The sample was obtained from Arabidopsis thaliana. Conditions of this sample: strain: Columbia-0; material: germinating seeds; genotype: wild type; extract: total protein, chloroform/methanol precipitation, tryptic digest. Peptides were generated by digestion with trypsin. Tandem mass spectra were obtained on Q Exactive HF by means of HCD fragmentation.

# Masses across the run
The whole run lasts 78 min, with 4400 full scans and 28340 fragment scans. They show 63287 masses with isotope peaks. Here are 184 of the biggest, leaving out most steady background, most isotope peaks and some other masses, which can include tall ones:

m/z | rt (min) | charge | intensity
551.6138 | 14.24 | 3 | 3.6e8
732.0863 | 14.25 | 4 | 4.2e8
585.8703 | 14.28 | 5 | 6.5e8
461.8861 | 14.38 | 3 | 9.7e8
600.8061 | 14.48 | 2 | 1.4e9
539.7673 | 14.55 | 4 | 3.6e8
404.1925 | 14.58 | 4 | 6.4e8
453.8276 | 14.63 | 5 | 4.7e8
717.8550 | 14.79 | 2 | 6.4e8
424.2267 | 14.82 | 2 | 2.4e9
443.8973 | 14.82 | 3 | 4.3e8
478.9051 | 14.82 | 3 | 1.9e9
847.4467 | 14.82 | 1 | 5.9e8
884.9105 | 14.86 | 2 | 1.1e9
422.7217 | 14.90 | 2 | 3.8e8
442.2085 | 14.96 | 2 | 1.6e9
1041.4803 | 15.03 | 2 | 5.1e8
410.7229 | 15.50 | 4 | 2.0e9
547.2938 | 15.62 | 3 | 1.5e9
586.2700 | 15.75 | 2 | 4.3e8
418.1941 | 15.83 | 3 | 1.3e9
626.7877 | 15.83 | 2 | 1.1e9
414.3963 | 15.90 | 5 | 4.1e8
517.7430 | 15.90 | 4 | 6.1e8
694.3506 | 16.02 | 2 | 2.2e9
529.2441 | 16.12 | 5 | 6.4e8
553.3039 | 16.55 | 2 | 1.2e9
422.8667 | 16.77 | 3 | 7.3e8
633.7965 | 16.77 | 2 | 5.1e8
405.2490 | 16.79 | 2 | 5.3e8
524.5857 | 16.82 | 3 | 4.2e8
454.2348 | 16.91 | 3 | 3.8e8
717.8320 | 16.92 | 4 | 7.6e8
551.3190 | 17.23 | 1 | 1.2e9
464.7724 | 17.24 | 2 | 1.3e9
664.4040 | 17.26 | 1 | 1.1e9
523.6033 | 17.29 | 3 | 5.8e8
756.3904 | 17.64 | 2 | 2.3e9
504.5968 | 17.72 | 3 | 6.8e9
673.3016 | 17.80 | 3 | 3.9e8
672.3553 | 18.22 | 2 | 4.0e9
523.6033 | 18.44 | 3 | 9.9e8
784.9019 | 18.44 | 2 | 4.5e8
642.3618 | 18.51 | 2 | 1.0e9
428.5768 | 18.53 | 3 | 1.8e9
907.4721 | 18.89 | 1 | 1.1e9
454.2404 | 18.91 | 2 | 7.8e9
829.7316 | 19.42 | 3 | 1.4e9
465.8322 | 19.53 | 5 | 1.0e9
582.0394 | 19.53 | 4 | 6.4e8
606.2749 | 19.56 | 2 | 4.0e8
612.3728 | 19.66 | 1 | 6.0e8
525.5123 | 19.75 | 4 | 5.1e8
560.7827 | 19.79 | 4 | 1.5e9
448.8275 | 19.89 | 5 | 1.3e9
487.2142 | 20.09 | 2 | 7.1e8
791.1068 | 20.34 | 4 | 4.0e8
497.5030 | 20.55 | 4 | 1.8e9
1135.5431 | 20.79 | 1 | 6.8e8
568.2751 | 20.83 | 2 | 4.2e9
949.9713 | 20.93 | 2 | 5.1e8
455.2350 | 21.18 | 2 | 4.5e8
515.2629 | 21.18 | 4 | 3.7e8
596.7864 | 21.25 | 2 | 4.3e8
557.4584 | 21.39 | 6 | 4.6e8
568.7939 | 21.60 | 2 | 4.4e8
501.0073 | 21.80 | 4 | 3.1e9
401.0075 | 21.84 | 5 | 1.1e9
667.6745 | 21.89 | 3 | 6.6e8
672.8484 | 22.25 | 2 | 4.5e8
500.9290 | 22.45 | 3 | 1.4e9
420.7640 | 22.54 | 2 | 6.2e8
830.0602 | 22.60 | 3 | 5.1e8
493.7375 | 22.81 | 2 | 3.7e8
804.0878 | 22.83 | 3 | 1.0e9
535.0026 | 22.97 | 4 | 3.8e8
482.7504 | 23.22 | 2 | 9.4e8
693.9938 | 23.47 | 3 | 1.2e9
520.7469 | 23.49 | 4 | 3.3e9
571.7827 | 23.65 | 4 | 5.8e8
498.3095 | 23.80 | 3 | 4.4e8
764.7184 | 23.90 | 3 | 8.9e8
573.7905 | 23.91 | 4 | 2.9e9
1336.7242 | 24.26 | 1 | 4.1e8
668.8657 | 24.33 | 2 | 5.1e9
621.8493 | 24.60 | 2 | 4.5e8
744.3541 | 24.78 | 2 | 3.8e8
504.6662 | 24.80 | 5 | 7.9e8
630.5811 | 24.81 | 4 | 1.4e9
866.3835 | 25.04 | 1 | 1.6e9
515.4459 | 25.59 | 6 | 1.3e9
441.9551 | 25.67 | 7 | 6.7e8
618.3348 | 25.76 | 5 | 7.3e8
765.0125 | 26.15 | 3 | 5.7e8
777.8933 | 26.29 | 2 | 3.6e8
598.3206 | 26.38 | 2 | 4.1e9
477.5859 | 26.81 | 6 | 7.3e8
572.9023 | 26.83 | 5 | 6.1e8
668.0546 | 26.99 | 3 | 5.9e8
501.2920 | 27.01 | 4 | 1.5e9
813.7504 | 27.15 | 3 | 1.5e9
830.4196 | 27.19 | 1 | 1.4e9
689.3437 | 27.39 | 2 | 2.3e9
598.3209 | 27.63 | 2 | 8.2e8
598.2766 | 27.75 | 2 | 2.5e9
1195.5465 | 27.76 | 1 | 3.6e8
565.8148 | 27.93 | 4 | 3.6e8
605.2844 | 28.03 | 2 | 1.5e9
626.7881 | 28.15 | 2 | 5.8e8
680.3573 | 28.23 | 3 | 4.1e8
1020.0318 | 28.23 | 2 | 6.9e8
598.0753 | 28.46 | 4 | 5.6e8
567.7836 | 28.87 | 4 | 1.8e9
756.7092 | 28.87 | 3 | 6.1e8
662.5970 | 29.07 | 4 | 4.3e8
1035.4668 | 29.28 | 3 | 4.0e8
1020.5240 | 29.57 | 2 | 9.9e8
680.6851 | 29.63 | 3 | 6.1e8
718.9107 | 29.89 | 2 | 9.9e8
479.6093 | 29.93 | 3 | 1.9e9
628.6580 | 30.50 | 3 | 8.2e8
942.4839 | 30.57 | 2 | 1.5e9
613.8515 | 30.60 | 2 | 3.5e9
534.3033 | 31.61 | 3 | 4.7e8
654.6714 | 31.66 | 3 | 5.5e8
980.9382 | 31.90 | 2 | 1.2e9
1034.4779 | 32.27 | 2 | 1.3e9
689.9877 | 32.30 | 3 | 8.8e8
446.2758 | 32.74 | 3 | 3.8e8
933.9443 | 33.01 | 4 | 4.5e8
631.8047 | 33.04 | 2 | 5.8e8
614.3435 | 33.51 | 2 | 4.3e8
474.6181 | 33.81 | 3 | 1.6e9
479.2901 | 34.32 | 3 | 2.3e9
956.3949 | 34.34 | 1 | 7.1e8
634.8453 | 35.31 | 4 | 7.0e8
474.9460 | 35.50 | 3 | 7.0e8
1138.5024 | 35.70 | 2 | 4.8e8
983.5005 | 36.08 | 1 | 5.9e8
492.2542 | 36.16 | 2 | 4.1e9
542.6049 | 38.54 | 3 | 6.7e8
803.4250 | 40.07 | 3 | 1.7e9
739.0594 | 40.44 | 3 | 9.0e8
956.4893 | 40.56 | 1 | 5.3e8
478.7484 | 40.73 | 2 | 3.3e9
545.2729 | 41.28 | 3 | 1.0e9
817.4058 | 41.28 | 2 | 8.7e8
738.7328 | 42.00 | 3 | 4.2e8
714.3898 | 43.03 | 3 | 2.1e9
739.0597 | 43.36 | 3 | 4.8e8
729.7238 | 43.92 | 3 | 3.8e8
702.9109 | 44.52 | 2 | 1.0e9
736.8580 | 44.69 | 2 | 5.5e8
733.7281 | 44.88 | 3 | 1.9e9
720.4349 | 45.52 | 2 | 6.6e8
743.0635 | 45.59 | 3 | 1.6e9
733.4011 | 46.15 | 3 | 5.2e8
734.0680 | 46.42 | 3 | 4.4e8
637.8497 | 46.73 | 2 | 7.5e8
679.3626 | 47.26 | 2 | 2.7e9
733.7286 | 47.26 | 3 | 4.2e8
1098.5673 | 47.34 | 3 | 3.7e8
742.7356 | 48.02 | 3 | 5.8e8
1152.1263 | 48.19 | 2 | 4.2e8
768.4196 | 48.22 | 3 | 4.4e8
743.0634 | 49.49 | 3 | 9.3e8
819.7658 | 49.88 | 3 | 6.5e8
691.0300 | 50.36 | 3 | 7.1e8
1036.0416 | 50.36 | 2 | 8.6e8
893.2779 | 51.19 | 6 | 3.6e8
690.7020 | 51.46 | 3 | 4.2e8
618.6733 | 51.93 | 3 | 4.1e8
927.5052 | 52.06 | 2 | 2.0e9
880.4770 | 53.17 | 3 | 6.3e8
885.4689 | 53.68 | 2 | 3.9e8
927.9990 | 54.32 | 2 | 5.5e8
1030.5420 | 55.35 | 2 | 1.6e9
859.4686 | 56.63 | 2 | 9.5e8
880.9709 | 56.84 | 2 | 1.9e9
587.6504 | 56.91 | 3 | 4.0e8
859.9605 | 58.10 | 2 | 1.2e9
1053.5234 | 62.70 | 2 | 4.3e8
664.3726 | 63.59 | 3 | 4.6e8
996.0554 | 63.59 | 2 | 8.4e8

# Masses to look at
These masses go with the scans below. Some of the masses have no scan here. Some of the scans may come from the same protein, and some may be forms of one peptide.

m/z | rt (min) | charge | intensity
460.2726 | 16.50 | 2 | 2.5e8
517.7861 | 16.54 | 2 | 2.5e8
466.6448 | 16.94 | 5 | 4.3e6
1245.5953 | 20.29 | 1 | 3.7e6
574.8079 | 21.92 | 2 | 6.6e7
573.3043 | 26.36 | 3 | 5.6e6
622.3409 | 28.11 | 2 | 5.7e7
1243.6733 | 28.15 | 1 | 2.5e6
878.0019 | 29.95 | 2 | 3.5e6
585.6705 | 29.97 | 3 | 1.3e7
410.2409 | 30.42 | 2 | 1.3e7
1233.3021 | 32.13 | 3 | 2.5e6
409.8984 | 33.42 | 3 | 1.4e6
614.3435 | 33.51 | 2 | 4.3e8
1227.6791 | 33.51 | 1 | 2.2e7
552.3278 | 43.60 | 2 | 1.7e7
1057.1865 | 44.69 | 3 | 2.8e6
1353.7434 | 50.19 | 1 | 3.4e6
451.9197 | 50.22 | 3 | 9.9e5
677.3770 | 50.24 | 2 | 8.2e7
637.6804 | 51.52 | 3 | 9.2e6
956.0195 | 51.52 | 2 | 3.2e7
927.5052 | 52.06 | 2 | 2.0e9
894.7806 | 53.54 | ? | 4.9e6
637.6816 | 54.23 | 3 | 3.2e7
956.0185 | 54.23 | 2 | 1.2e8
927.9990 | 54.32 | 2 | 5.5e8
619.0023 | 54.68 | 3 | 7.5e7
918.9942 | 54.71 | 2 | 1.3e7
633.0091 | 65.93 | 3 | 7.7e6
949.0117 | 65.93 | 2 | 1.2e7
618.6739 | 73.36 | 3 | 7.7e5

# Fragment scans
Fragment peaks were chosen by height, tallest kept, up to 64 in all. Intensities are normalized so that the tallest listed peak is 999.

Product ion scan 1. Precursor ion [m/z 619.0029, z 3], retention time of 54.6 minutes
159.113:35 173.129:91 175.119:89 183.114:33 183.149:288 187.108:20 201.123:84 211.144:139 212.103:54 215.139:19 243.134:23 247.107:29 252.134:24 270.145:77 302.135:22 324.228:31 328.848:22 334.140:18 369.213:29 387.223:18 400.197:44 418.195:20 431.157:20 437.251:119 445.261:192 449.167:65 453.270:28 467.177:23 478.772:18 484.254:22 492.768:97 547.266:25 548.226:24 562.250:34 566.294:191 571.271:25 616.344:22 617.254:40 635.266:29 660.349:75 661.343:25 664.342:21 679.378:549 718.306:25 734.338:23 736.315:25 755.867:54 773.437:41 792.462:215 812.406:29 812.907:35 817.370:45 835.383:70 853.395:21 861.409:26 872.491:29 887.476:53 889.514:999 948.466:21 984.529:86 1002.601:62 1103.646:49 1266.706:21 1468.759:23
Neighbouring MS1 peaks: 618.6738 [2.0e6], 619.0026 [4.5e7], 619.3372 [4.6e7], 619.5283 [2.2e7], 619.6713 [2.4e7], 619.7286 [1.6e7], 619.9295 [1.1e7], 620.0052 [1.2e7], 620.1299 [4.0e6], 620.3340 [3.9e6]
Hits:
1. VTSVN[Deamidated]SYTLPILEYVR (95%)
Protein: 12S seed storage protein CRC (CRC, Q96318)
Marked peaks: 159.113 (int(SV-CO)), 173.129 (a2), 175.119 (y1), 183.114 (b2-H2O), 183.149 (int(LP-CO)), 187.108 (int(SV)), 201.123 (b2), 211.144 (int(LP)), 215.139 (int(TL)), 243.134 (int(LE)), 270.145 (b3-H2O), 302.135 (int(SVN[Deamidated])), 324.228 (int(LPI)), 369.213 (b4-H2O), 387.223 (b4), 437.251 (y3), 445.261 (y7²⁺), 453.270 (int(PILE)), 467.177 (int(N[Deamidated]SYT)), 566.294 (y4), 571.271 (b6-H2O), 679.378 (y5), 734.338 (b7-H2O), 792.462 (y6), 835.383 (b8-H2O), 853.395 (b8), 872.491 (y7-NH3), 889.514 (y7), 948.466 (b9-H2O), 1002.601 (y8), 1103.646 (y9), 1266.706 (y10), 1468.759 (y12)

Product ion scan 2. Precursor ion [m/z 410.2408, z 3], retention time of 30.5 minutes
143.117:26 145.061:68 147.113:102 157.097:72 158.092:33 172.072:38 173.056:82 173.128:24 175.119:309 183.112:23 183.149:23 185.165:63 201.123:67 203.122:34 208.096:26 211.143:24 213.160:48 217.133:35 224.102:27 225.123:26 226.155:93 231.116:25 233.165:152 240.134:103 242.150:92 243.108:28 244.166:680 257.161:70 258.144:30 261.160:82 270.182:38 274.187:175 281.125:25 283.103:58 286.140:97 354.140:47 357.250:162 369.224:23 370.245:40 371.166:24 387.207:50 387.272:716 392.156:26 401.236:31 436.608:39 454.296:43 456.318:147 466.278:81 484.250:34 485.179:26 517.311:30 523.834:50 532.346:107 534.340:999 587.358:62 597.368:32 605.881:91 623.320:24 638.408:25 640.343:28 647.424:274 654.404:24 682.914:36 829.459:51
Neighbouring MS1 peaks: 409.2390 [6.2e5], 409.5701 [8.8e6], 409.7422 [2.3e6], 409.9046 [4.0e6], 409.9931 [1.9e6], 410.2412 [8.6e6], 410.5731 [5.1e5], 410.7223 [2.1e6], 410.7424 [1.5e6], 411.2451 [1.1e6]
Hits:
1. GVLQGNAMVLPK as its M+2 isotope (99%)
Protein: 12S seed storage protein CRC (CRC, Q96318)
Marked peaks: 147.113 (y1), 157.097 (b2), 226.155 (y2-H2O), 243.108 (int(GNA)), 244.166 (y2), 270.182 (b3), 357.250 (y3), 371.166 (int(QGNA)), 456.318 (y4), 587.358 (y5), 623.320 (b7-NH3), 640.343 (b7), 829.459 (y8)

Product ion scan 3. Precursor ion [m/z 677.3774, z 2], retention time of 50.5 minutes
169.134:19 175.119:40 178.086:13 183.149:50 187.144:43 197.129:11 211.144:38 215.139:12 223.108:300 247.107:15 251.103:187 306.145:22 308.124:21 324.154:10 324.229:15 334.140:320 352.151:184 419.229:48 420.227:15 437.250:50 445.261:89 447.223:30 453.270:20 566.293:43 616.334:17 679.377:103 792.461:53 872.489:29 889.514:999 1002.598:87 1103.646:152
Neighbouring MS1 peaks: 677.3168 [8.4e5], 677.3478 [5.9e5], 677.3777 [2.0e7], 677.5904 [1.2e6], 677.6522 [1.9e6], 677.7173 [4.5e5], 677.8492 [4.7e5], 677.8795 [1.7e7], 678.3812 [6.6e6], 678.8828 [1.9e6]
Compared with scan 1, this peptide measures about 501.25 Da lighter. Shared peaks include that scan's y3, y4, y5, y6, y7, y7²⁺, y8 and y9. Moved by the same mass: scan 1's b8 to 352.151 (b3 here).
Hits:
1. SYTLPILEYVR (99%)
Protein: 12S seed storage protein CRC (CRC, Q96318)
Marked peaks: 175.119 (y1), 183.149 (int(LP-CO)), 187.144 (int(TL-CO)), 197.129 (int(TL-H2O)), 211.144 (int(LP)), 215.139 (int(TL)), 223.108 (a2), 251.103 (b2), 324.154 (a3), 324.229 (int(LPI)), 334.140 (b3-H2O), 352.151 (b3), 420.227 (y3-NH3), 437.250 (y3), 445.261 (y7²⁺), 447.223 (b4-H2O), 453.270 (int(PILE)), 566.293 (y4), 616.334 (int(PILEY)), 679.377 (y5), 792.461 (y6), 872.489 (y7-NH3), 889.514 (y7), 1002.598 (y8), 1103.646 (y9)

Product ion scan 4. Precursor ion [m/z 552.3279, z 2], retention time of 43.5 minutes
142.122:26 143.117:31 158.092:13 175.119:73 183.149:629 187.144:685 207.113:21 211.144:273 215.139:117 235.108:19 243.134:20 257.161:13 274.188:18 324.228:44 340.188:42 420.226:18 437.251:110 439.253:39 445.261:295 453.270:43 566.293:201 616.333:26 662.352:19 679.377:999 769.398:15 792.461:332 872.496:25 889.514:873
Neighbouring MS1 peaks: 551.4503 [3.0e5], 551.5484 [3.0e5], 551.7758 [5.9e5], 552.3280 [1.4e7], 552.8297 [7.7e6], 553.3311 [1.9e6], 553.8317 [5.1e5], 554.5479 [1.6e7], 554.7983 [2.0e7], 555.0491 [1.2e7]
Against scan 3, this peptide measures about 250.10 Da lighter. Shared peaks include scan 3's y1, y3, y4, y5, y6, y7 and y7²⁺.
Hits:
1. TLPILEYVR (99%)
Protein: 12S seed storage protein CRC (CRC, Q96318)
Marked peaks: 158.092 (y1-NH3), 175.119 (y1), 183.149 (int(LP-CO)), 187.144 (a2), 211.144 (int(LP)), 215.139 (b2), 243.134 (int(LE)), 257.161 (y2-NH3), 274.188 (y2), 324.228 (int(LPI)), 340.188 (y5²⁺), 420.226 (y3-NH3), 437.251 (y3), 445.261 (y7²⁺), 453.270 (int(PILE)), 566.293 (y4), 616.333 (int(PILEY)), 662.352 (y5-NH3), 679.377 (y5), 792.461 (y6), 872.496 (y7-NH3), 889.514 (y7)

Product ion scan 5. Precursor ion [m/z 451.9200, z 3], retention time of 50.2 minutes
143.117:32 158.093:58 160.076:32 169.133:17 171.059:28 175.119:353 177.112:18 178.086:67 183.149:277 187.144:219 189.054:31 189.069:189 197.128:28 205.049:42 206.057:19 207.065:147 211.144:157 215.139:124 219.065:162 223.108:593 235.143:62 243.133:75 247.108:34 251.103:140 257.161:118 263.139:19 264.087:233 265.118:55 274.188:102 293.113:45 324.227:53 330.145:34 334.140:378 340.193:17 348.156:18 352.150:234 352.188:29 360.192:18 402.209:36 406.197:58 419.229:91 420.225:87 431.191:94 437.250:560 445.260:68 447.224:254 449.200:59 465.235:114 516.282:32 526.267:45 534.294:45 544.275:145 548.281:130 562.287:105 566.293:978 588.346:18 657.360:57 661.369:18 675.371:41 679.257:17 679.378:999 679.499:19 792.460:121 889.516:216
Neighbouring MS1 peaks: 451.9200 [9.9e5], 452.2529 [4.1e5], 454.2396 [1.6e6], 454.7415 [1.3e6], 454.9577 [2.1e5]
The same neutral mass as scan 3, at another charge and at about the same time. Shared peaks include that scan's b3, y1, y3, y4, y5, y6, y7 and y7²⁺.
Hits:
1. SYTLPILEYVR (99%)
Protein: 12S seed storage protein CRC (CRC, Q96318)
Marked peaks: 158.093 (y1-NH3), 175.119 (y1), 183.149 (int(LP-CO)), 187.144 (int(TL-CO)), 197.128 (int(TL-H2O)), 211.144 (int(LP)), 215.139 (int(TL)), 223.108 (a2), 235.143 (int(YV-CO)), 243.133 (int(LE)), 247.108 (int(YT-H2O)), 251.103 (b2), 257.161 (y2-NH3), 263.139 (int(YV)), 265.118 (int(YT)), 274.188 (y2), 293.113 (int(EY)), 324.227 (int(LPI)), 334.140 (b3-H2O), 340.193 (y5²⁺), 352.150 (b3), 406.197 (int(LEY)), 420.225 (y3-NH3), 437.250 (y3), 445.260 (y7²⁺), 447.224 (b4-H2O), 465.235 (b4), 534.294 (a5), 544.275 (b5-H2O), 548.281 (y4-H2O), 562.287 (b5), 566.293 (y4), 657.360 (b6-H2O), 661.369 (y5-H2O), 675.371 (b6), 679.378 (y5), 792.460 (y6), 889.516 (y7)

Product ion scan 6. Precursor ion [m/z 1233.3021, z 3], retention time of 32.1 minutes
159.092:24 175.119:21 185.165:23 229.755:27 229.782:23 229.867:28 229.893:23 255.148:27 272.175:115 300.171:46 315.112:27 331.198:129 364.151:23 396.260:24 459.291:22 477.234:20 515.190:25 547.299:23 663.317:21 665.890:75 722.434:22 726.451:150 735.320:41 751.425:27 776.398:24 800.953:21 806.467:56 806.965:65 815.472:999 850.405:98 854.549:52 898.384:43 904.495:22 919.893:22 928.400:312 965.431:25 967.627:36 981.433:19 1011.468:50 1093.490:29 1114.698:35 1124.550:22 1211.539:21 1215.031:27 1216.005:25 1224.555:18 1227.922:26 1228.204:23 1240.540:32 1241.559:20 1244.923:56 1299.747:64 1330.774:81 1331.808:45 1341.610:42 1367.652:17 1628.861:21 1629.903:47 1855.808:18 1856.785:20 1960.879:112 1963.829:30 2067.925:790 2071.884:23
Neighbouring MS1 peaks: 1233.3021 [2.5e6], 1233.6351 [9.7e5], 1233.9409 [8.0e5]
Hits:
1. LSATRGVLQGNAMVLPKYNMNANEILYC[Carbamidomethyl]TGGQGR as its M+1 isotope (50%)
Protein: 12S seed storage protein CRC (CRC, Q96318), if the peptide is right
Marked peaks: 175.119 (y1), 735.320 (y7), 898.384 (y8), 1011.468 (y9), 1124.550 (y10), 1960.879 (y17)

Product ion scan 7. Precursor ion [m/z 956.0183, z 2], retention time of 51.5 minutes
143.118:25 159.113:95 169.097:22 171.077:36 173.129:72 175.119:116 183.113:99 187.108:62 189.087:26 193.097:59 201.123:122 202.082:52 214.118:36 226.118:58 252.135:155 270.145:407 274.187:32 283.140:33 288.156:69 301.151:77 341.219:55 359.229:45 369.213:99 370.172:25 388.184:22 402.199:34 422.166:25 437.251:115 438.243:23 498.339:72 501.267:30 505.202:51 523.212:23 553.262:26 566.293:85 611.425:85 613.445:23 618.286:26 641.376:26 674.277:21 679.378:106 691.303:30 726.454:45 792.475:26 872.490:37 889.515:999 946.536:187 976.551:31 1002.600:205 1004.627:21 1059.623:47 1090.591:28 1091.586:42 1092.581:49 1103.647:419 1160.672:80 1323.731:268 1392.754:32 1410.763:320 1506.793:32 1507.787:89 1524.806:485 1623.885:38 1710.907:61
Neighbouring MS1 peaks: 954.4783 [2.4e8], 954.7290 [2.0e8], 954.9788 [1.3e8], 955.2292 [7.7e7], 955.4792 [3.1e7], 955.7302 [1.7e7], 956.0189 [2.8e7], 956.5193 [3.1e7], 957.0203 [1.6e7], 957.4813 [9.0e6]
Hits: no confident match

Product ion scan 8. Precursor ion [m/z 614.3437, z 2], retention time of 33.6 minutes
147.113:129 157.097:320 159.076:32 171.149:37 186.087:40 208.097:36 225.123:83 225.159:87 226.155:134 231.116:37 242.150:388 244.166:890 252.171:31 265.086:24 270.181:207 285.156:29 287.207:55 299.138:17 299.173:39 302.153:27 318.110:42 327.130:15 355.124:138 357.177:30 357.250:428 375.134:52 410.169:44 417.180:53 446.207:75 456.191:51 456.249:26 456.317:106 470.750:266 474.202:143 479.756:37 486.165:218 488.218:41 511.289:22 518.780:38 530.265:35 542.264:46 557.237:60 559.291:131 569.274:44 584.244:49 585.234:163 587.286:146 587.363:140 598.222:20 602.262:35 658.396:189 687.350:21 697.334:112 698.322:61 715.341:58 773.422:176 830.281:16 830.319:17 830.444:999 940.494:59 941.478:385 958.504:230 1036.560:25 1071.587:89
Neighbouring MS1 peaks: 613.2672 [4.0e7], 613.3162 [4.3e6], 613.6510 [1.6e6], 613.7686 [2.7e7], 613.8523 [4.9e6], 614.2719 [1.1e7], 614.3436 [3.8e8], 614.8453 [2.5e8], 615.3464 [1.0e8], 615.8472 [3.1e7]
Hits:
1. GVLQGN[Deamidated]AMVLPK (99%)
Protein: 12S seed storage protein CRC (CRC, Q96318)
Marked peaks: 147.113 (y1), 157.097 (b2), 186.087 (int(QG)), 226.155 (y2-H2O), 231.116 (int(MV)), 242.150 (int(LQ)), 244.166 (y2), 252.171 (b3-H2O), 270.181 (b3), 299.173 (int(LQG)), 302.153 (int(AMV)), 318.110 (int(N[Deamidated]AM)), 357.250 (y3), 375.134 (int(GN[Deamidated]AM)), 417.180 (int(N[Deamidated]AMV)), 456.317 (y4), 479.756 (y9²⁺), 587.363 (y5), 658.396 (y6), 773.422 (y7), 830.444 (y8), 941.478 (y9-NH3), 958.504 (y9), 1071.587 (y10)

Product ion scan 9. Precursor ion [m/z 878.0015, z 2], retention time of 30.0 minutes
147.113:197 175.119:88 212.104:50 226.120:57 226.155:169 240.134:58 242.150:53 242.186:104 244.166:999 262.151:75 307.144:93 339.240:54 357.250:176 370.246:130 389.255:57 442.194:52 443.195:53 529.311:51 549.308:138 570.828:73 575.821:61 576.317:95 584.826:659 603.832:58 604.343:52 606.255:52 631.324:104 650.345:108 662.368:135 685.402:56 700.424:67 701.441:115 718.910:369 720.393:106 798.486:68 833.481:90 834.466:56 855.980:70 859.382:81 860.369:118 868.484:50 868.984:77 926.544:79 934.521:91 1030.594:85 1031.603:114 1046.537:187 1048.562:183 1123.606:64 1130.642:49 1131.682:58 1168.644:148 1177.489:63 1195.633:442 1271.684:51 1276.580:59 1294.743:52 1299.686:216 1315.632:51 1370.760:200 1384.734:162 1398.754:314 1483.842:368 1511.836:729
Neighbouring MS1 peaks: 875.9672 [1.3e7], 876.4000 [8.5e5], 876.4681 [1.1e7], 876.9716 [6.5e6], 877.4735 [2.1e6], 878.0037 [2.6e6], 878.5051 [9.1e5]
Relative to scan 8, the neutral mass is about 527.32 Da heavier. Recurring here: scan 8's y1, y2 and y3.
Hits:
1. LSATRGVLQGNAMVLPK (99%)
Protein: 12S seed storage protein CRC (CRC, Q96318)
Marked peaks: 147.113 (y1), 226.155 (y2-H2O), 242.150 (int(LQ)), 244.166 (y2), 339.240 (y3-H2O), 357.250 (y3), 529.311 (b5), 549.308 (b11²⁺), 575.821 (b12-H2O²⁺), 576.317 (b12-NH3²⁺), 584.826 (b12²⁺), 650.345 (b13²⁺), 685.402 (b7), 798.486 (b8), 926.544 (b9), 1168.644 (b12), 1271.684 (a13), 1299.686 (b13), 1370.760 (a14), 1398.754 (b14), 1483.842 (y14), 1511.836 (b15)

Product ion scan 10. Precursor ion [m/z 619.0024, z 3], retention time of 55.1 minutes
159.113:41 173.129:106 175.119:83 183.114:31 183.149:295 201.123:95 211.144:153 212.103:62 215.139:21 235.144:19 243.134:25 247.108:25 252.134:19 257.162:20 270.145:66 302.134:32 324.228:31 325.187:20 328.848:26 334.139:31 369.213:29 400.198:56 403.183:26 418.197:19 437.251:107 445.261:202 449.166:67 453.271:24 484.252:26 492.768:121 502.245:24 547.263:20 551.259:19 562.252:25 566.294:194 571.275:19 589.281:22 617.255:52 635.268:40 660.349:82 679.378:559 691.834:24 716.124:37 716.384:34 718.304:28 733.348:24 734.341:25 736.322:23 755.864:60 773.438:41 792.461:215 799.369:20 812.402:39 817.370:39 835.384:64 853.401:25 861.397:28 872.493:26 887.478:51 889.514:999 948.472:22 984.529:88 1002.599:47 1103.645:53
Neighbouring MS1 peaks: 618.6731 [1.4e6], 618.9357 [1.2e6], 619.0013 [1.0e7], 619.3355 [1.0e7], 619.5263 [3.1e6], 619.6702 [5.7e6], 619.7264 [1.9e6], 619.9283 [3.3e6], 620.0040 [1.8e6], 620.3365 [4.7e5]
Same precursor as scan 1. Shared peaks include that scan's y3, y4, y5, y6, y7, y7²⁺, y8 and y9.
Hits:
1. VTSVN[Deamidated]SYTLPILEYVR (98%)
Protein: 12S seed storage protein CRC (CRC, Q96318)
Marked peaks: 173.129 (a2), 175.119 (y1), 183.114 (b2-H2O), 183.149 (int(LP-CO)), 201.123 (b2), 211.144 (int(LP)), 215.139 (int(TL)), 243.134 (int(LE)), 257.162 (y2-NH3), 270.145 (b3-H2O), 302.134 (int(SVN[Deamidated])), 324.228 (int(LPI)), 369.213 (b4-H2O), 403.183 (int(TSVN[Deamidated])), 437.251 (y3), 445.261 (y7²⁺), 453.271 (int(PILE)), 566.294 (y4), 571.275 (b6-H2O), 589.281 (b6), 679.378 (y5), 734.341 (b7-H2O), 792.461 (y6), 835.384 (b8-H2O), 853.401 (b8), 872.493 (y7-NH3), 889.514 (y7), 948.472 (b9-H2O), 1002.599 (y8), 1103.645 (y9)

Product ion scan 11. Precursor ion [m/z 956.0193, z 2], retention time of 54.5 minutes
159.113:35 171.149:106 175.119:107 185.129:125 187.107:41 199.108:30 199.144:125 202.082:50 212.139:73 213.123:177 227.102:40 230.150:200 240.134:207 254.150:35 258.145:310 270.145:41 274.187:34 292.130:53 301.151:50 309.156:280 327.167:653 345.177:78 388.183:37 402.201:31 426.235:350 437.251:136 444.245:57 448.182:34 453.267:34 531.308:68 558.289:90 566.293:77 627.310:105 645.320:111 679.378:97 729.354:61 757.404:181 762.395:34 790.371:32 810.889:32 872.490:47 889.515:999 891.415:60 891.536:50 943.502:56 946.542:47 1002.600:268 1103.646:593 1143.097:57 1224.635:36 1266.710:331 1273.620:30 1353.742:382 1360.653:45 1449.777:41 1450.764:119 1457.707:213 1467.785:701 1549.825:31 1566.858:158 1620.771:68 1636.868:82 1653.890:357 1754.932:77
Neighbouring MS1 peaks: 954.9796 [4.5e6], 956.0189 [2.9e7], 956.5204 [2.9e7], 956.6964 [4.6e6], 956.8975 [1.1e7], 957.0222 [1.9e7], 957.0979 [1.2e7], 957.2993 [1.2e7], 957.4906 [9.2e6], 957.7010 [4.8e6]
Relative to scan 1, the neutral mass is about 56.04 Da heavier. Recurring here: scan 1's y1, y3, y4, y5, y7, y8, y9 and y10.
Hits:
1. [Carbamidomethyl]-VTSVNSYTLPILEYVR (90%)
Protein: 12S seed storage protein CRC (CRC, Q96318)
Marked peaks: 159.113 (int(SV-CO)), 175.119 (y1), 187.107 (int(SV)), 202.082 (int(NS)), 230.150 (a2), 240.134 (b2-H2O), 258.145 (b2), 274.187 (y2), 301.151 (int(SVN)), 327.167 (b3-H2O), 345.177 (b3), 388.183 (int(SVNS)), 402.201 (int(TSVN)), 426.235 (b4-H2O), 437.251 (y3), 444.245 (b4), 558.289 (b5), 566.293 (y4), 627.310 (b6-H2O), 645.320 (b6), 679.378 (y5), 790.371 (b7-H2O), 872.490 (y7-NH3), 889.515 (y7), 891.415 (b8-H2O), 1002.600 (y8), 1103.646 (y9), 1266.710 (y10), 1353.742 (y11), 1449.777 (y12-H2O), 1450.764 (y12-NH3), 1467.785 (y12), 1549.825 (y13-NH3), 1566.858 (y13), 1636.868 (y14-NH3), 1653.890 (y14), 1754.932 (y15)

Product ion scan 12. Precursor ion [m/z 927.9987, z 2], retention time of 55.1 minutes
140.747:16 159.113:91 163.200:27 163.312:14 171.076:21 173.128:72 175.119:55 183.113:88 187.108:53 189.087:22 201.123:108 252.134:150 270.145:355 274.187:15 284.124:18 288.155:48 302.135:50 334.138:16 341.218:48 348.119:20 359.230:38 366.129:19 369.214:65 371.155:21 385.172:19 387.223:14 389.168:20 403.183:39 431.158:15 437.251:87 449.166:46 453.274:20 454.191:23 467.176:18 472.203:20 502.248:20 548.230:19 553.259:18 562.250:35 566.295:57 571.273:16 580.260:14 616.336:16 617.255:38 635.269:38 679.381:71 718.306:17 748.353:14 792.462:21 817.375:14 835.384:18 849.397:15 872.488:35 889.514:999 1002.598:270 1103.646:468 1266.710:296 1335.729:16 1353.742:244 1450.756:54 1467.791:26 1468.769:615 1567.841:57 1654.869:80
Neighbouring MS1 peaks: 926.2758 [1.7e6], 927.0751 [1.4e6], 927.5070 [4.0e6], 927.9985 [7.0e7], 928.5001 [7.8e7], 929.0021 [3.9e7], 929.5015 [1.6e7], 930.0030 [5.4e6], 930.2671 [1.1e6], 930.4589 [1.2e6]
The same neutral mass as scan 10, in a different charge state and at about the same time. Shared peaks include that scan's y1, y3, y4, y5, y6, y7, y8 and y9.
Hits:
1. VTSVN[Deamidated]SYTLPILEYVR (99%)
Protein: 12S seed storage protein CRC (CRC, Q96318)
Marked peaks: 159.113 (int(SV-CO)), 171.076 (int(TS-H2O)), 173.128 (a2), 175.119 (y1), 183.113 (b2-H2O), 187.108 (int(SV)), 189.087 (int(TS)), 201.123 (b2), 270.145 (b3-H2O), 274.187 (y2), 284.124 (int(SVN[Deamidated]-H2O)), 288.155 (b3), 302.135 (int(SVN[Deamidated])), 348.119 (int(N[Deamidated]SY-H2O)), 359.230 (a4), 366.129 (int(N[Deamidated]SY)), 369.214 (b4-H2O), 387.223 (b4), 389.168 (int(SVN[Deamidated]S)), 403.183 (int(TSVN[Deamidated])), 437.251 (y3), 453.274 (int(PILE)), 467.176 (int(N[Deamidated]SYT)), 502.248 (b5), 566.295 (y4), 571.273 (b6-H2O), 616.336 (int(PILEY)), 679.381 (y5), 792.462 (y6), 835.384 (b8-H2O), 872.488 (y7-NH3), 889.514 (y7), 1002.598 (y8), 1103.646 (y9), 1266.710 (y10), 1335.729 (y11-H2O), 1353.742 (y11), 1450.756 (y12-H2O), 1468.769 (y12), 1567.841 (y13), 1654.869 (y14)

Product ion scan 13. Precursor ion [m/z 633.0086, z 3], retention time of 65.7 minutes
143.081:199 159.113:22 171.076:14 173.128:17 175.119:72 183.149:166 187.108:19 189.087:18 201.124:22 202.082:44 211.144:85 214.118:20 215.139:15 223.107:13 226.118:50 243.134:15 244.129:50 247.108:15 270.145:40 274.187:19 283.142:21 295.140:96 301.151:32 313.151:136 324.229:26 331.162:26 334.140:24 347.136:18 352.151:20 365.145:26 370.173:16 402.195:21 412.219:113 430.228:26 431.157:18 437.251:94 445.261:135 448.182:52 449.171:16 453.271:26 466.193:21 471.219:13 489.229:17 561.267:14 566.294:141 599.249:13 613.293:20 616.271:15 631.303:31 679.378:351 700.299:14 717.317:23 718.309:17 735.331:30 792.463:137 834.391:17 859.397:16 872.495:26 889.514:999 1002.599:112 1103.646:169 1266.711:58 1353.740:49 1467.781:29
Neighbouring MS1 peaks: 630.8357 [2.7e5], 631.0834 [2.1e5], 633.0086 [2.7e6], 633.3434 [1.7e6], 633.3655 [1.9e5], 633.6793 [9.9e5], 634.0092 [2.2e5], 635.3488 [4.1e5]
Compared with scan 11, this peptide measures about 14.02 Da lighter. Recurring here: scan 11's y4, y5, y7, y8, y9, y10, y11 and y12. Moved by the same mass: scan 11's b2 to 244.129, b3 to 331.162, b4 to 430.228, b6 to 631.303.
Hits:
1. [Carbamyl]-VTSVNSYTLPILEYVR (85%)
Protein: 12S seed storage protein CRC (CRC, Q96318)
Marked peaks: 143.081 (b1), 159.113 (int(SV-CO)), 171.076 (int(TS-H2O)), 175.119 (y1), 183.149 (int(LP-CO)), 187.108 (int(SV)), 189.087 (int(TS)), 202.082 (int(NS)), 211.144 (int(LP)), 214.118 (int(VN)), 215.139 (int(TL)), 226.118 (b2-H2O), 243.134 (int(LE)), 244.129 (b2), 274.187 (y2), 283.142 (int(SVN-H2O)), 301.151 (int(SVN)), 313.151 (b3-H2O), 324.229 (int(LPI)), 331.162 (b3), 334.140 (int(SYT-H2O)), 347.136 (int(NSY-H2O)), 352.151 (int(SYT)), 365.145 (int(NSY)), 412.219 (b4-H2O), 430.228 (b4), 437.251 (y3), 445.261 (y7²⁺), 453.271 (int(PILE)), 466.193 (int(NSYT)), 566.294 (y4), 613.293 (b6-H2O), 631.303 (b6), 679.378 (y5), 792.463 (y6), 872.495 (y7-NH3), 889.514 (y7), 1002.599 (y8), 1103.646 (y9), 1266.711 (y10), 1353.740 (y11), 1467.781 (y12)

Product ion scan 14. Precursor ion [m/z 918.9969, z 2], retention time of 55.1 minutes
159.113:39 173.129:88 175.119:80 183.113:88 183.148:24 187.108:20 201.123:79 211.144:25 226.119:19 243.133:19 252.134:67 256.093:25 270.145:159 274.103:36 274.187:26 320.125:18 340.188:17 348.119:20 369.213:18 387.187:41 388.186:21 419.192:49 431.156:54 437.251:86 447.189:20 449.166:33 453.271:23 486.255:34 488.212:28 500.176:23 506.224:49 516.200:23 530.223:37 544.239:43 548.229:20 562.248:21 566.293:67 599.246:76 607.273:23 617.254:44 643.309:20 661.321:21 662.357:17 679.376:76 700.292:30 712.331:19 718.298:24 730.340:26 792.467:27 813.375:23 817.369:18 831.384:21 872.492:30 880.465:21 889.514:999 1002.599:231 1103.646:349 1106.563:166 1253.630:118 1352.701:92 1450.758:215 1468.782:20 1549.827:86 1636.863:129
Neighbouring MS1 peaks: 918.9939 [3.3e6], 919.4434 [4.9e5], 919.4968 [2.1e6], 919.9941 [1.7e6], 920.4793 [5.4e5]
Against scan 11, this peptide measures about 74.04 Da lighter. The peaks in common include scan 11's y1, y2, y3, y4, y5, y7, y8 and y9.
Hits:
1. VTSVN[Ammonia-loss]SYTLPILEYVR (70%)
Protein: 12S seed storage protein CRC (CRC, Q96318), if the peptide is right
Marked peaks: 159.113 (int(SV-CO)), 173.129 (a2), 175.119 (y1), 183.113 (b2-H2O), 183.148 (int(LP-CO)), 187.108 (int(SV)), 201.123 (b2), 211.144 (int(LP)), 243.133 (int(LE)), 270.145 (b3-H2O), 274.187 (y2), 348.119 (int(N[Ammonia-loss]SY)), 369.213 (b4-H2O), 437.251 (y3), 447.189 (int(VN[Ammonia-loss]SY)), 449.166 (int(N[Ammonia-loss]SYT)), 453.271 (int(PILE)), 566.293 (y4), 662.357 (y5-NH3), 679.376 (y5), 792.467 (y6), 817.369 (b8-H2O), 872.492 (y7-NH3), 889.514 (y7), 1002.599 (y8), 1103.646 (y9), 1450.758 (y12), 1549.827 (y13), 1636.863 (y14)

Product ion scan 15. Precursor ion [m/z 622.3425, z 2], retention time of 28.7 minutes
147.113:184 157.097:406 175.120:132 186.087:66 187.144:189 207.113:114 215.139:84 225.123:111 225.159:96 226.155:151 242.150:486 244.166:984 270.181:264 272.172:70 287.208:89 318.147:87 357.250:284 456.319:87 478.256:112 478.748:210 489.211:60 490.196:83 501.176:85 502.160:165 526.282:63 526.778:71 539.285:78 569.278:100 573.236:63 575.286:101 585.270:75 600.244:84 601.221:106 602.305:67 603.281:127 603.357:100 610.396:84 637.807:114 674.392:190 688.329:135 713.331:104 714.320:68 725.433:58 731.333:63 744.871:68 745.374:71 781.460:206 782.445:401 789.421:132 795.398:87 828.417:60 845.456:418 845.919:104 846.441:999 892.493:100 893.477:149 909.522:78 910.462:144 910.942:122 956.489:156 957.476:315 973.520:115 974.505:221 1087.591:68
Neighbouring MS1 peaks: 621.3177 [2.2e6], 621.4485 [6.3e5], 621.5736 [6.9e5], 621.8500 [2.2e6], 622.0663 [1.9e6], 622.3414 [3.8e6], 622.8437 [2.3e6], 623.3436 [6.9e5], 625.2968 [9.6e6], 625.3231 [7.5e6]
Compared with scan 8, this peptide measures about 16.00 Da heavier. The peaks in common include scan 8's b2, b3, y1, y2, y3 and y4. Moved by the same mass: scan 8's y5 to 603.357, y6 to 674.392, y7 to 789.421, y8 to 846.441, y9 to 974.505.
Hits:
1. GVLQGN[Deamidated]AM[Oxidation]VLPK (99%)
Protein: 12S seed storage protein CRC (CRC, Q96318)
Marked peaks: 147.113 (y1), 157.097 (b2), 186.087 (int(QG)), 226.155 (y2-H2O), 242.150 (int(LQ)), 244.166 (y2), 270.181 (b3), 318.147 (int(AM[Oxidation]V)), 357.250 (y3), 456.319 (y4), 603.357 (y5), 610.396 (y6-CH4SO), 674.392 (y6), 782.445 (y8-CH4SO), 789.421 (y7), 846.441 (y8), 957.476 (y9-NH3), 974.505 (y9), 1087.591 (y10)

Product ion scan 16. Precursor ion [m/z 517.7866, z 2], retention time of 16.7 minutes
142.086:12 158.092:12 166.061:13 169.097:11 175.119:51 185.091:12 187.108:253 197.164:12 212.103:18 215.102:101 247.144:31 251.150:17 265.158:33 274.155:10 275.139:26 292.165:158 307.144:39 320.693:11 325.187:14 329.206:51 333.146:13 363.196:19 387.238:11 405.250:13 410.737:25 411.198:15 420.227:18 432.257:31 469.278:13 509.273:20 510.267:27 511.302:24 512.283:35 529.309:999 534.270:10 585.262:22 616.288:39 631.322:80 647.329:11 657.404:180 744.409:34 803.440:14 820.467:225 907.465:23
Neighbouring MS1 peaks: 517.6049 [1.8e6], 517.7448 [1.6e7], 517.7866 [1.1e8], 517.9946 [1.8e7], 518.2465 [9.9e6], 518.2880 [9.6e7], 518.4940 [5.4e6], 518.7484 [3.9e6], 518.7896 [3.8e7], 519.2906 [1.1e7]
Hits:
1. DVYKPSLGR (99%)
Protein: 12S seed storage protein CRC (CRC, Q96318)
Marked peaks: 158.092 (y1-NH3), 175.119 (y1), 185.091 (int(PS)), 187.108 (a2), 215.102 (b2), 265.158 (y5²⁺), 292.165 (int(YK)), 320.693 (y6-NH3²⁺), 329.206 (y6²⁺), 410.737 (y7²⁺), 432.257 (y4), 509.273 (parent-NH3²⁺), 511.302 (y5-H2O), 512.283 (y5-NH3), 529.309 (y5), 657.404 (y6), 820.467 (y7)

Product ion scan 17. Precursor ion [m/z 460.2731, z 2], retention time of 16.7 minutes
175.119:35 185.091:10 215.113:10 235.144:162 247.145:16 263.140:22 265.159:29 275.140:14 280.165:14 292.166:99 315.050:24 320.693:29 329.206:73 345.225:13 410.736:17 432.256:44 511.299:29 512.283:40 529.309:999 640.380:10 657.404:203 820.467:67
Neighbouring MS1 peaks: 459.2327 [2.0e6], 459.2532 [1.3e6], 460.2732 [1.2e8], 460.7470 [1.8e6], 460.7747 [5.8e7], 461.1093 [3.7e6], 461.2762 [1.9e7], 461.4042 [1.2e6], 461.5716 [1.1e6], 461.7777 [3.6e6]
Against scan 16, the neutral mass is about 115.03 Da lighter. Shared peaks include that scan's y1, y4, y5, y5²⁺, y6, y6²⁺, y7 and y7²⁺.
Hits:
1. VYKPSLGR (99%)
Protein: 12S seed storage protein CRC (CRC, Q96318)
Marked peaks: 175.119 (y1), 185.091 (int(PS)), 215.113 (y2-NH3), 235.144 (a2), 263.140 (b2), 265.159 (y5²⁺), 292.166 (int(YK)), 320.693 (y6-NH3²⁺), 329.206 (y6²⁺), 345.225 (y3), 410.736 (y7²⁺), 432.256 (y4), 511.299 (y5-H2O), 512.283 (y5-NH3), 529.309 (y5), 640.380 (y6-NH3), 657.404 (y6), 820.467 (y7)

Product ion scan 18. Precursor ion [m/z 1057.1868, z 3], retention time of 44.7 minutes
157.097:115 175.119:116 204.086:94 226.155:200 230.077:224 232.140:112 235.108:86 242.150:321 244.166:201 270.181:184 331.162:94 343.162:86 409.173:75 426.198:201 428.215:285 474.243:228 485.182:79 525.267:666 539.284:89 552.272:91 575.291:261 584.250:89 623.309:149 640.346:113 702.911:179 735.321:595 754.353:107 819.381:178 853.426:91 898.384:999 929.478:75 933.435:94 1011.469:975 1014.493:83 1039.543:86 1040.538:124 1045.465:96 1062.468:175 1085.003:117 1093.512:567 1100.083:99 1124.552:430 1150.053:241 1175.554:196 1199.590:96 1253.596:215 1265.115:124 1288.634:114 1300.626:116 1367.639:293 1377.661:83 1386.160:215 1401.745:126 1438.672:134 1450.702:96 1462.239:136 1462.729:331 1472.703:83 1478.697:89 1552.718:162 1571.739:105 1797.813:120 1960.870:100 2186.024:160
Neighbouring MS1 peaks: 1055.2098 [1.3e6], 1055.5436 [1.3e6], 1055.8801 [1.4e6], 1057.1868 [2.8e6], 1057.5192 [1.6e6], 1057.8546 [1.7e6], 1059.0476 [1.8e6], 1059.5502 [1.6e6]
Hits:
1. GVLQGNAMVLPKYNMNANEILYC[Carbamidomethyl]TGGQGR as its M+1 isotope (98%)
Protein: 12S seed storage protein CRC (CRC, Q96318)
Marked peaks: 157.097 (b2), 175.119 (y1), 226.155 (int(PK)), 232.140 (y2), 242.150 (int(LQ)), 270.181 (b3), 428.215 (int(ANEI)), 474.243 (y5), 575.291 (y6), 623.309 (b7-NH3), 640.346 (b7), 735.321 (y7), 754.353 (b8-NH3), 853.426 (b9-NH3), 898.384 (y8), 1011.469 (y9), 1014.493 (b19-NH3²⁺), 1085.003 (y19-NH3²⁺), 1093.512 (y19²⁺), 1124.552 (y10), 1150.053 (y20²⁺), 1199.590 (y21²⁺), 1253.596 (y11), 1265.115 (y22²⁺), 1288.634 (b23-H2O²⁺), 1300.626 (y23²⁺), 1367.639 (y12), 1386.160 (y25²⁺), 1438.672 (y13), 1552.718 (y14), 1797.813 (y16), 1960.870 (y17), 2186.024 (y19)

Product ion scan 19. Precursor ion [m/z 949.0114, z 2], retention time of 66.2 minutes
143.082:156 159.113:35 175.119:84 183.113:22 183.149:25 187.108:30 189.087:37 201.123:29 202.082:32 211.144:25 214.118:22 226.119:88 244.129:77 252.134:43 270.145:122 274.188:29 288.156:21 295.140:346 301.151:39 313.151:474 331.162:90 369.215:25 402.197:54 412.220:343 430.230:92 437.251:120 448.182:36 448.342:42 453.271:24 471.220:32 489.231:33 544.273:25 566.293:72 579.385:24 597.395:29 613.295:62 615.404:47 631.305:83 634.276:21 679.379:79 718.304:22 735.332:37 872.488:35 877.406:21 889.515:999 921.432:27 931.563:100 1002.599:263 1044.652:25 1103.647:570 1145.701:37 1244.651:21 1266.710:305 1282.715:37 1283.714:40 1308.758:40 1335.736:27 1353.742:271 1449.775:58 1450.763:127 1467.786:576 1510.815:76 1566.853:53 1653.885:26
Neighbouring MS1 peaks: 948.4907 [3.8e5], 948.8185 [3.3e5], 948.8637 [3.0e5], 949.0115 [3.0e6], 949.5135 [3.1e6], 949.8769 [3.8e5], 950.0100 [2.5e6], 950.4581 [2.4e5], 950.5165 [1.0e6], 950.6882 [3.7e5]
Same neutral mass as scan 13, in a different charge state and at about the same time. The peaks in common include that scan's y4, y5, y7, y8, y9, y10, y11 and y12.
Hits:
1. [Carbamyl]-VTSVNSYTLPILEYVR (90%)
Protein: 12S seed storage protein CRC (CRC, Q96318)
Marked peaks: 143.082 (b1), 159.113 (int(SV-CO)), 175.119 (y1), 183.149 (int(LP-CO)), 187.108 (int(SV)), 189.087 (int(TS)), 202.082 (int(NS)), 211.144 (int(LP)), 214.118 (int(VN)), 226.119 (b2-H2O), 244.129 (b2), 270.145 (int(TSV-H2O)), 274.188 (y2), 288.156 (int(TSV)), 301.151 (int(SVN)), 313.151 (b3-H2O), 331.162 (b3), 402.197 (int(TSVN)), 412.220 (b4-H2O), 430.230 (b4), 437.251 (y3), 453.271 (int(PILE)), 544.273 (b5), 566.293 (y4), 613.295 (b6-H2O), 631.305 (b6), 679.379 (y5), 872.488 (y7-NH3), 877.406 (b8-H2O), 889.515 (y7), 1002.599 (y8), 1103.647 (y9), 1266.710 (y10), 1335.736 (y11-H2O), 1353.742 (y11), 1449.775 (y12-H2O), 1450.763 (y12-NH3), 1467.786 (y12), 1566.853 (y13), 1653.885 (y14)

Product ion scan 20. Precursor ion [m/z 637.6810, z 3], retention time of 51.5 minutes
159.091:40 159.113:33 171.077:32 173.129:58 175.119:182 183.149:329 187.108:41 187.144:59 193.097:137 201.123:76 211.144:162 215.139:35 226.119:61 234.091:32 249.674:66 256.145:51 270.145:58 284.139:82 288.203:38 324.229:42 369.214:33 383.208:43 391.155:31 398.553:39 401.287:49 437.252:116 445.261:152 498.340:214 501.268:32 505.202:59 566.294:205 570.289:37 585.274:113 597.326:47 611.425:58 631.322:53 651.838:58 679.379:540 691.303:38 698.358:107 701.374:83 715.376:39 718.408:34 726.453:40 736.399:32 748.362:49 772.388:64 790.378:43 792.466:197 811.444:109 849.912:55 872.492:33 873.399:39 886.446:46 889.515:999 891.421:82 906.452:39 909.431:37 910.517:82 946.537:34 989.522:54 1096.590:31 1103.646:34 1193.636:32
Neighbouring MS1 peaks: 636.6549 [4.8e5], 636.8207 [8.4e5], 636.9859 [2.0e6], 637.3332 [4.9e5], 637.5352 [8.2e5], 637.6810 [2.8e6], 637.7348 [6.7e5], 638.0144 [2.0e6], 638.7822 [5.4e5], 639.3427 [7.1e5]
Hits: no confident match

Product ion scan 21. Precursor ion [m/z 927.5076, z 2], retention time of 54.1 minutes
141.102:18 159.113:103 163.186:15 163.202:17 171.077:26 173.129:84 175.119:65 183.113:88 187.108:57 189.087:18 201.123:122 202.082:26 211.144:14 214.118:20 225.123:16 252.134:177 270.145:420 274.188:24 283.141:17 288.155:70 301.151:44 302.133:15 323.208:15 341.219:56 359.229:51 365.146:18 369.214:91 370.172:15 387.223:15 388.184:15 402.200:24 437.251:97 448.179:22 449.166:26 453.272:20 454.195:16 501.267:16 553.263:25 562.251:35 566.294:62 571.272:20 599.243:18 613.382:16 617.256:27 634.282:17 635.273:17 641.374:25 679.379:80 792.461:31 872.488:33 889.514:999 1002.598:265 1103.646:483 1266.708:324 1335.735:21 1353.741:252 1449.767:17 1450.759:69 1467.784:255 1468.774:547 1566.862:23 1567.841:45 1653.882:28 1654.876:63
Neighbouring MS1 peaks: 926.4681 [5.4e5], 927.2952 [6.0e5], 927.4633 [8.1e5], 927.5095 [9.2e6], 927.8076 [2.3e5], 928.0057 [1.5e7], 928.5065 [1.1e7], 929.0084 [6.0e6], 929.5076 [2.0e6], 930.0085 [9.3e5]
Against scan 11, this peptide measures about 57.02 Da lighter. The peaks in common include scan 11's y7, y8, y9, y10, y11, y12, y13 and y14. Moved by the same mass: that scan's b2 to 201.123, b3 to 288.155, b4 to 387.223, b5 to 501.267.
Hits:
1. VTSVNSYTLPILEYVR (99%)
Protein: 12S seed storage protein CRC (CRC, Q96318)
Marked peaks: 159.113 (int(SV-CO)), 171.077 (int(TS-H2O)), 173.129 (a2), 175.119 (y1), 183.113 (b2-H2O), 187.108 (int(SV)), 189.087 (int(TS)), 201.123 (b2), 202.082 (int(NS)), 211.144 (int(LP)), 214.118 (int(VN)), 270.145 (b3-H2O), 274.188 (y2), 283.141 (int(SVN-H2O)), 288.155 (b3), 301.151 (int(SVN)), 359.229 (a4), 365.146 (int(NSY)), 369.214 (b4-H2O), 387.223 (b4), 388.184 (int(SVNS)), 402.200 (int(TSVN)), 437.251 (y3), 453.272 (int(PILE)), 501.267 (b5), 566.294 (y4), 571.272 (b6-NH3), 679.379 (y5), 792.461 (y6), 872.488 (y7-NH3), 889.514 (y7), 1002.598 (y8), 1103.646 (y9), 1266.708 (y10), 1335.735 (y11-H2O), 1353.741 (y11), 1449.767 (y12-H2O), 1450.759 (y12-NH3), 1467.784 (y12), 1566.862 (y13), 1653.882 (y14)

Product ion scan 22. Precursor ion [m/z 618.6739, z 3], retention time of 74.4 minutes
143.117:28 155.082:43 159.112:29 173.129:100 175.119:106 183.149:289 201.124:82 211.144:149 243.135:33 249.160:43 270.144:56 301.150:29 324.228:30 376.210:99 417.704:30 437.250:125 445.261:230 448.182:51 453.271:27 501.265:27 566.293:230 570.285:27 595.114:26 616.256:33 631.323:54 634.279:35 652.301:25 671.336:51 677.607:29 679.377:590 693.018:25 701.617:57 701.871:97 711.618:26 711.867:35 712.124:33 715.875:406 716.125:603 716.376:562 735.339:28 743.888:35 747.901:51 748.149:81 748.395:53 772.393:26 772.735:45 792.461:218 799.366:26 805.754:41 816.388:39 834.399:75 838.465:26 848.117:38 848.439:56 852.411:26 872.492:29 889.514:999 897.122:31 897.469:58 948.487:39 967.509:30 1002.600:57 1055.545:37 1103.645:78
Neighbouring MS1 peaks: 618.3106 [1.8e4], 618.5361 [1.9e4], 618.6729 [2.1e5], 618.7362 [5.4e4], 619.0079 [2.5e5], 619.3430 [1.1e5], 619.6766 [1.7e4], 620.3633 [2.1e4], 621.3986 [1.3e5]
The same neutral mass as scan 21, at another charge, but 20 min later. Recurring here: scan 21's y1, y3, y4, y5, y6, y7, y8 and y9.
Hits:
1. VTSVNSYTLPILEYVR (99%)
Protein: 12S seed storage protein CRC (CRC, Q96318)
Marked peaks: 173.129 (a2), 175.119 (y1), 183.149 (int(LP-CO)), 201.124 (b2), 211.144 (int(LP)), 243.135 (int(LE)), 270.144 (b3-H2O), 301.150 (int(SVN)), 324.228 (int(LPI)), 437.250 (y3), 445.261 (y7²⁺), 453.271 (int(PILE)), 501.265 (b5), 566.293 (y4), 570.285 (b6-H2O), 679.377 (y5), 792.461 (y6), 834.399 (b8-H2O), 852.411 (b8), 872.492 (y7-NH3), 889.514 (y7), 1002.600 (y8), 1103.645 (y9)

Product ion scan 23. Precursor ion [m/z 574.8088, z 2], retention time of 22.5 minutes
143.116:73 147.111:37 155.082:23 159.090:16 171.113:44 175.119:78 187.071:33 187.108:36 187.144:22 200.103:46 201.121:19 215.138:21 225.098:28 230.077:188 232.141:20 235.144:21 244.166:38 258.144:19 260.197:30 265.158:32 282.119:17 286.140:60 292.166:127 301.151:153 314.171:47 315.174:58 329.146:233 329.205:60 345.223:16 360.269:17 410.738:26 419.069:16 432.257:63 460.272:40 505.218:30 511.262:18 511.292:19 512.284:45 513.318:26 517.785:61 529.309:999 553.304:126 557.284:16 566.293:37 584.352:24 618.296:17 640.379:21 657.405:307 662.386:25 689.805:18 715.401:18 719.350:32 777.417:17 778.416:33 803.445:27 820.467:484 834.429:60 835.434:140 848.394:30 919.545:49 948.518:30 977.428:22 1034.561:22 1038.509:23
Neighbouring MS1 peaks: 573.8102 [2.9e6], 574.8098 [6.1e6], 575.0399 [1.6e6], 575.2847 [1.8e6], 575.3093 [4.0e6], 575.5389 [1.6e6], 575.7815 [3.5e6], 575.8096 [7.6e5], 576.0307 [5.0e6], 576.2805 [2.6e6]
Compared with scan 16, this peptide measures about 114.04 Da heavier. Recurring here: scan 16's y1, y4, y5, y5²⁺, y6, y6²⁺, y7 and y7²⁺. Moved by the same mass: that scan's b2 to 329.146 (b3 here).
Hits:
1. [Carbamyl]-ADVYKPSLGR (90%)
Protein: 12S seed storage protein CRC (CRC, Q96318)
Marked peaks: 171.113 (int(LG)), 175.119 (y1), 201.121 (int(SL)), 230.077 (b2), 232.141 (y2), 258.144 (int(SLG)), 265.158 (y5²⁺), 292.166 (int(YK)), 301.151 (a3), 329.146 (b3), 329.205 (y6²⁺), 345.223 (y3), 410.738 (y7²⁺), 432.257 (y4), 460.272 (y8²⁺), 512.284 (y5-NH3), 517.785 (y9²⁺), 529.309 (y5), 566.293 (parent-NH3²⁺), 640.379 (y6-NH3), 657.405 (y6), 803.445 (y7-NH3), 820.467 (y7), 1034.561 (y9)

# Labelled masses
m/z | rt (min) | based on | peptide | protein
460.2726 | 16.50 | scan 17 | VYKPSLGR | CRC
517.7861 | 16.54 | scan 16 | DVYKPSLGR | CRC
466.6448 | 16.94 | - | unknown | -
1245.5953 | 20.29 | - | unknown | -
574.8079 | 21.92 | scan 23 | [Carbamyl]-ADVYKPSLGR | CRC
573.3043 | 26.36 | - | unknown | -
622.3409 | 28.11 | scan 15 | GVLQGN[Deamidated]AM[Oxidation]VLPK | CRC
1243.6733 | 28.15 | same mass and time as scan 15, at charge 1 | GVLQGN[Deamidated]AM[Oxidation]VLPK | CRC
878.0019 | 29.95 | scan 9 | LSATRGVLQGNAMVLPK | CRC
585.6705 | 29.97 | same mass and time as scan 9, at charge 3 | LSATRGVLQGNAMVLPK | CRC
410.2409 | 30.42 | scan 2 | GVLQGNAMVLPK as its M+2 isotope | CRC
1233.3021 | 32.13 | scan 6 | LSATRGVLQGNAMVLPKYNMNANEILYC[Carbamidomethyl]TGGQGR as its M+1 isotope (uncertain) | CRC, if the peptide is right
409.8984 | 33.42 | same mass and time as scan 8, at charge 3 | GVLQGN[Deamidated]AMVLPK | CRC
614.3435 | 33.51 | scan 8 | GVLQGN[Deamidated]AMVLPK | CRC
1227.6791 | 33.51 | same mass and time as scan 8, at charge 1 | GVLQGN[Deamidated]AMVLPK | CRC
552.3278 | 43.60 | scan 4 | TLPILEYVR | CRC
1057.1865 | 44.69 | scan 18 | GVLQGNAMVLPKYNMNANEILYC[Carbamidomethyl]TGGQGR as its M+1 isotope | CRC
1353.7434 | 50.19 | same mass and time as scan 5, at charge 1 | SYTLPILEYVR | CRC
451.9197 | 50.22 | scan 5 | SYTLPILEYVR | CRC
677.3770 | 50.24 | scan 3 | SYTLPILEYVR | CRC
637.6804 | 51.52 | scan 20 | unknown | -
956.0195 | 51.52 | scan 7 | unknown | -
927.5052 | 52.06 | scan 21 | VTSVNSYTLPILEYVR | CRC
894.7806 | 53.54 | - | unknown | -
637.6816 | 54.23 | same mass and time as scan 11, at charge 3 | [Carbamidomethyl]-VTSVNSYTLPILEYVR | CRC
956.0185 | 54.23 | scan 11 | [Carbamidomethyl]-VTSVNSYTLPILEYVR | CRC
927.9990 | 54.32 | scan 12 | VTSVN[Deamidated]SYTLPILEYVR | CRC
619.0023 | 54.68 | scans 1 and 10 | VTSVN[Deamidated]SYTLPILEYVR | CRC
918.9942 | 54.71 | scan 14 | VTSVN[Ammonia-loss]SYTLPILEYVR (uncertain) | CRC, if the peptide is right
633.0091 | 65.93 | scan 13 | [Carbamyl]-VTSVNSYTLPILEYVR | CRC
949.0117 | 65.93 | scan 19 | [Carbamyl]-VTSVNSYTLPILEYVR | CRC
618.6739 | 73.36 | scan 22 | VTSVNSYTLPILEYVR | CRC

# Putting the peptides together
- Scans 1, 2, 3, 4, 5, 8, 9, 10, 11, 12, 13, 15, 16, 17, 18, 19, 21, 22 and 23: 9 peptides of 12S seed storage protein CRC (CRC, Q96318). These scans cover residues 354-413 of its 524 residues. Scans 6 and 14 may belong here too.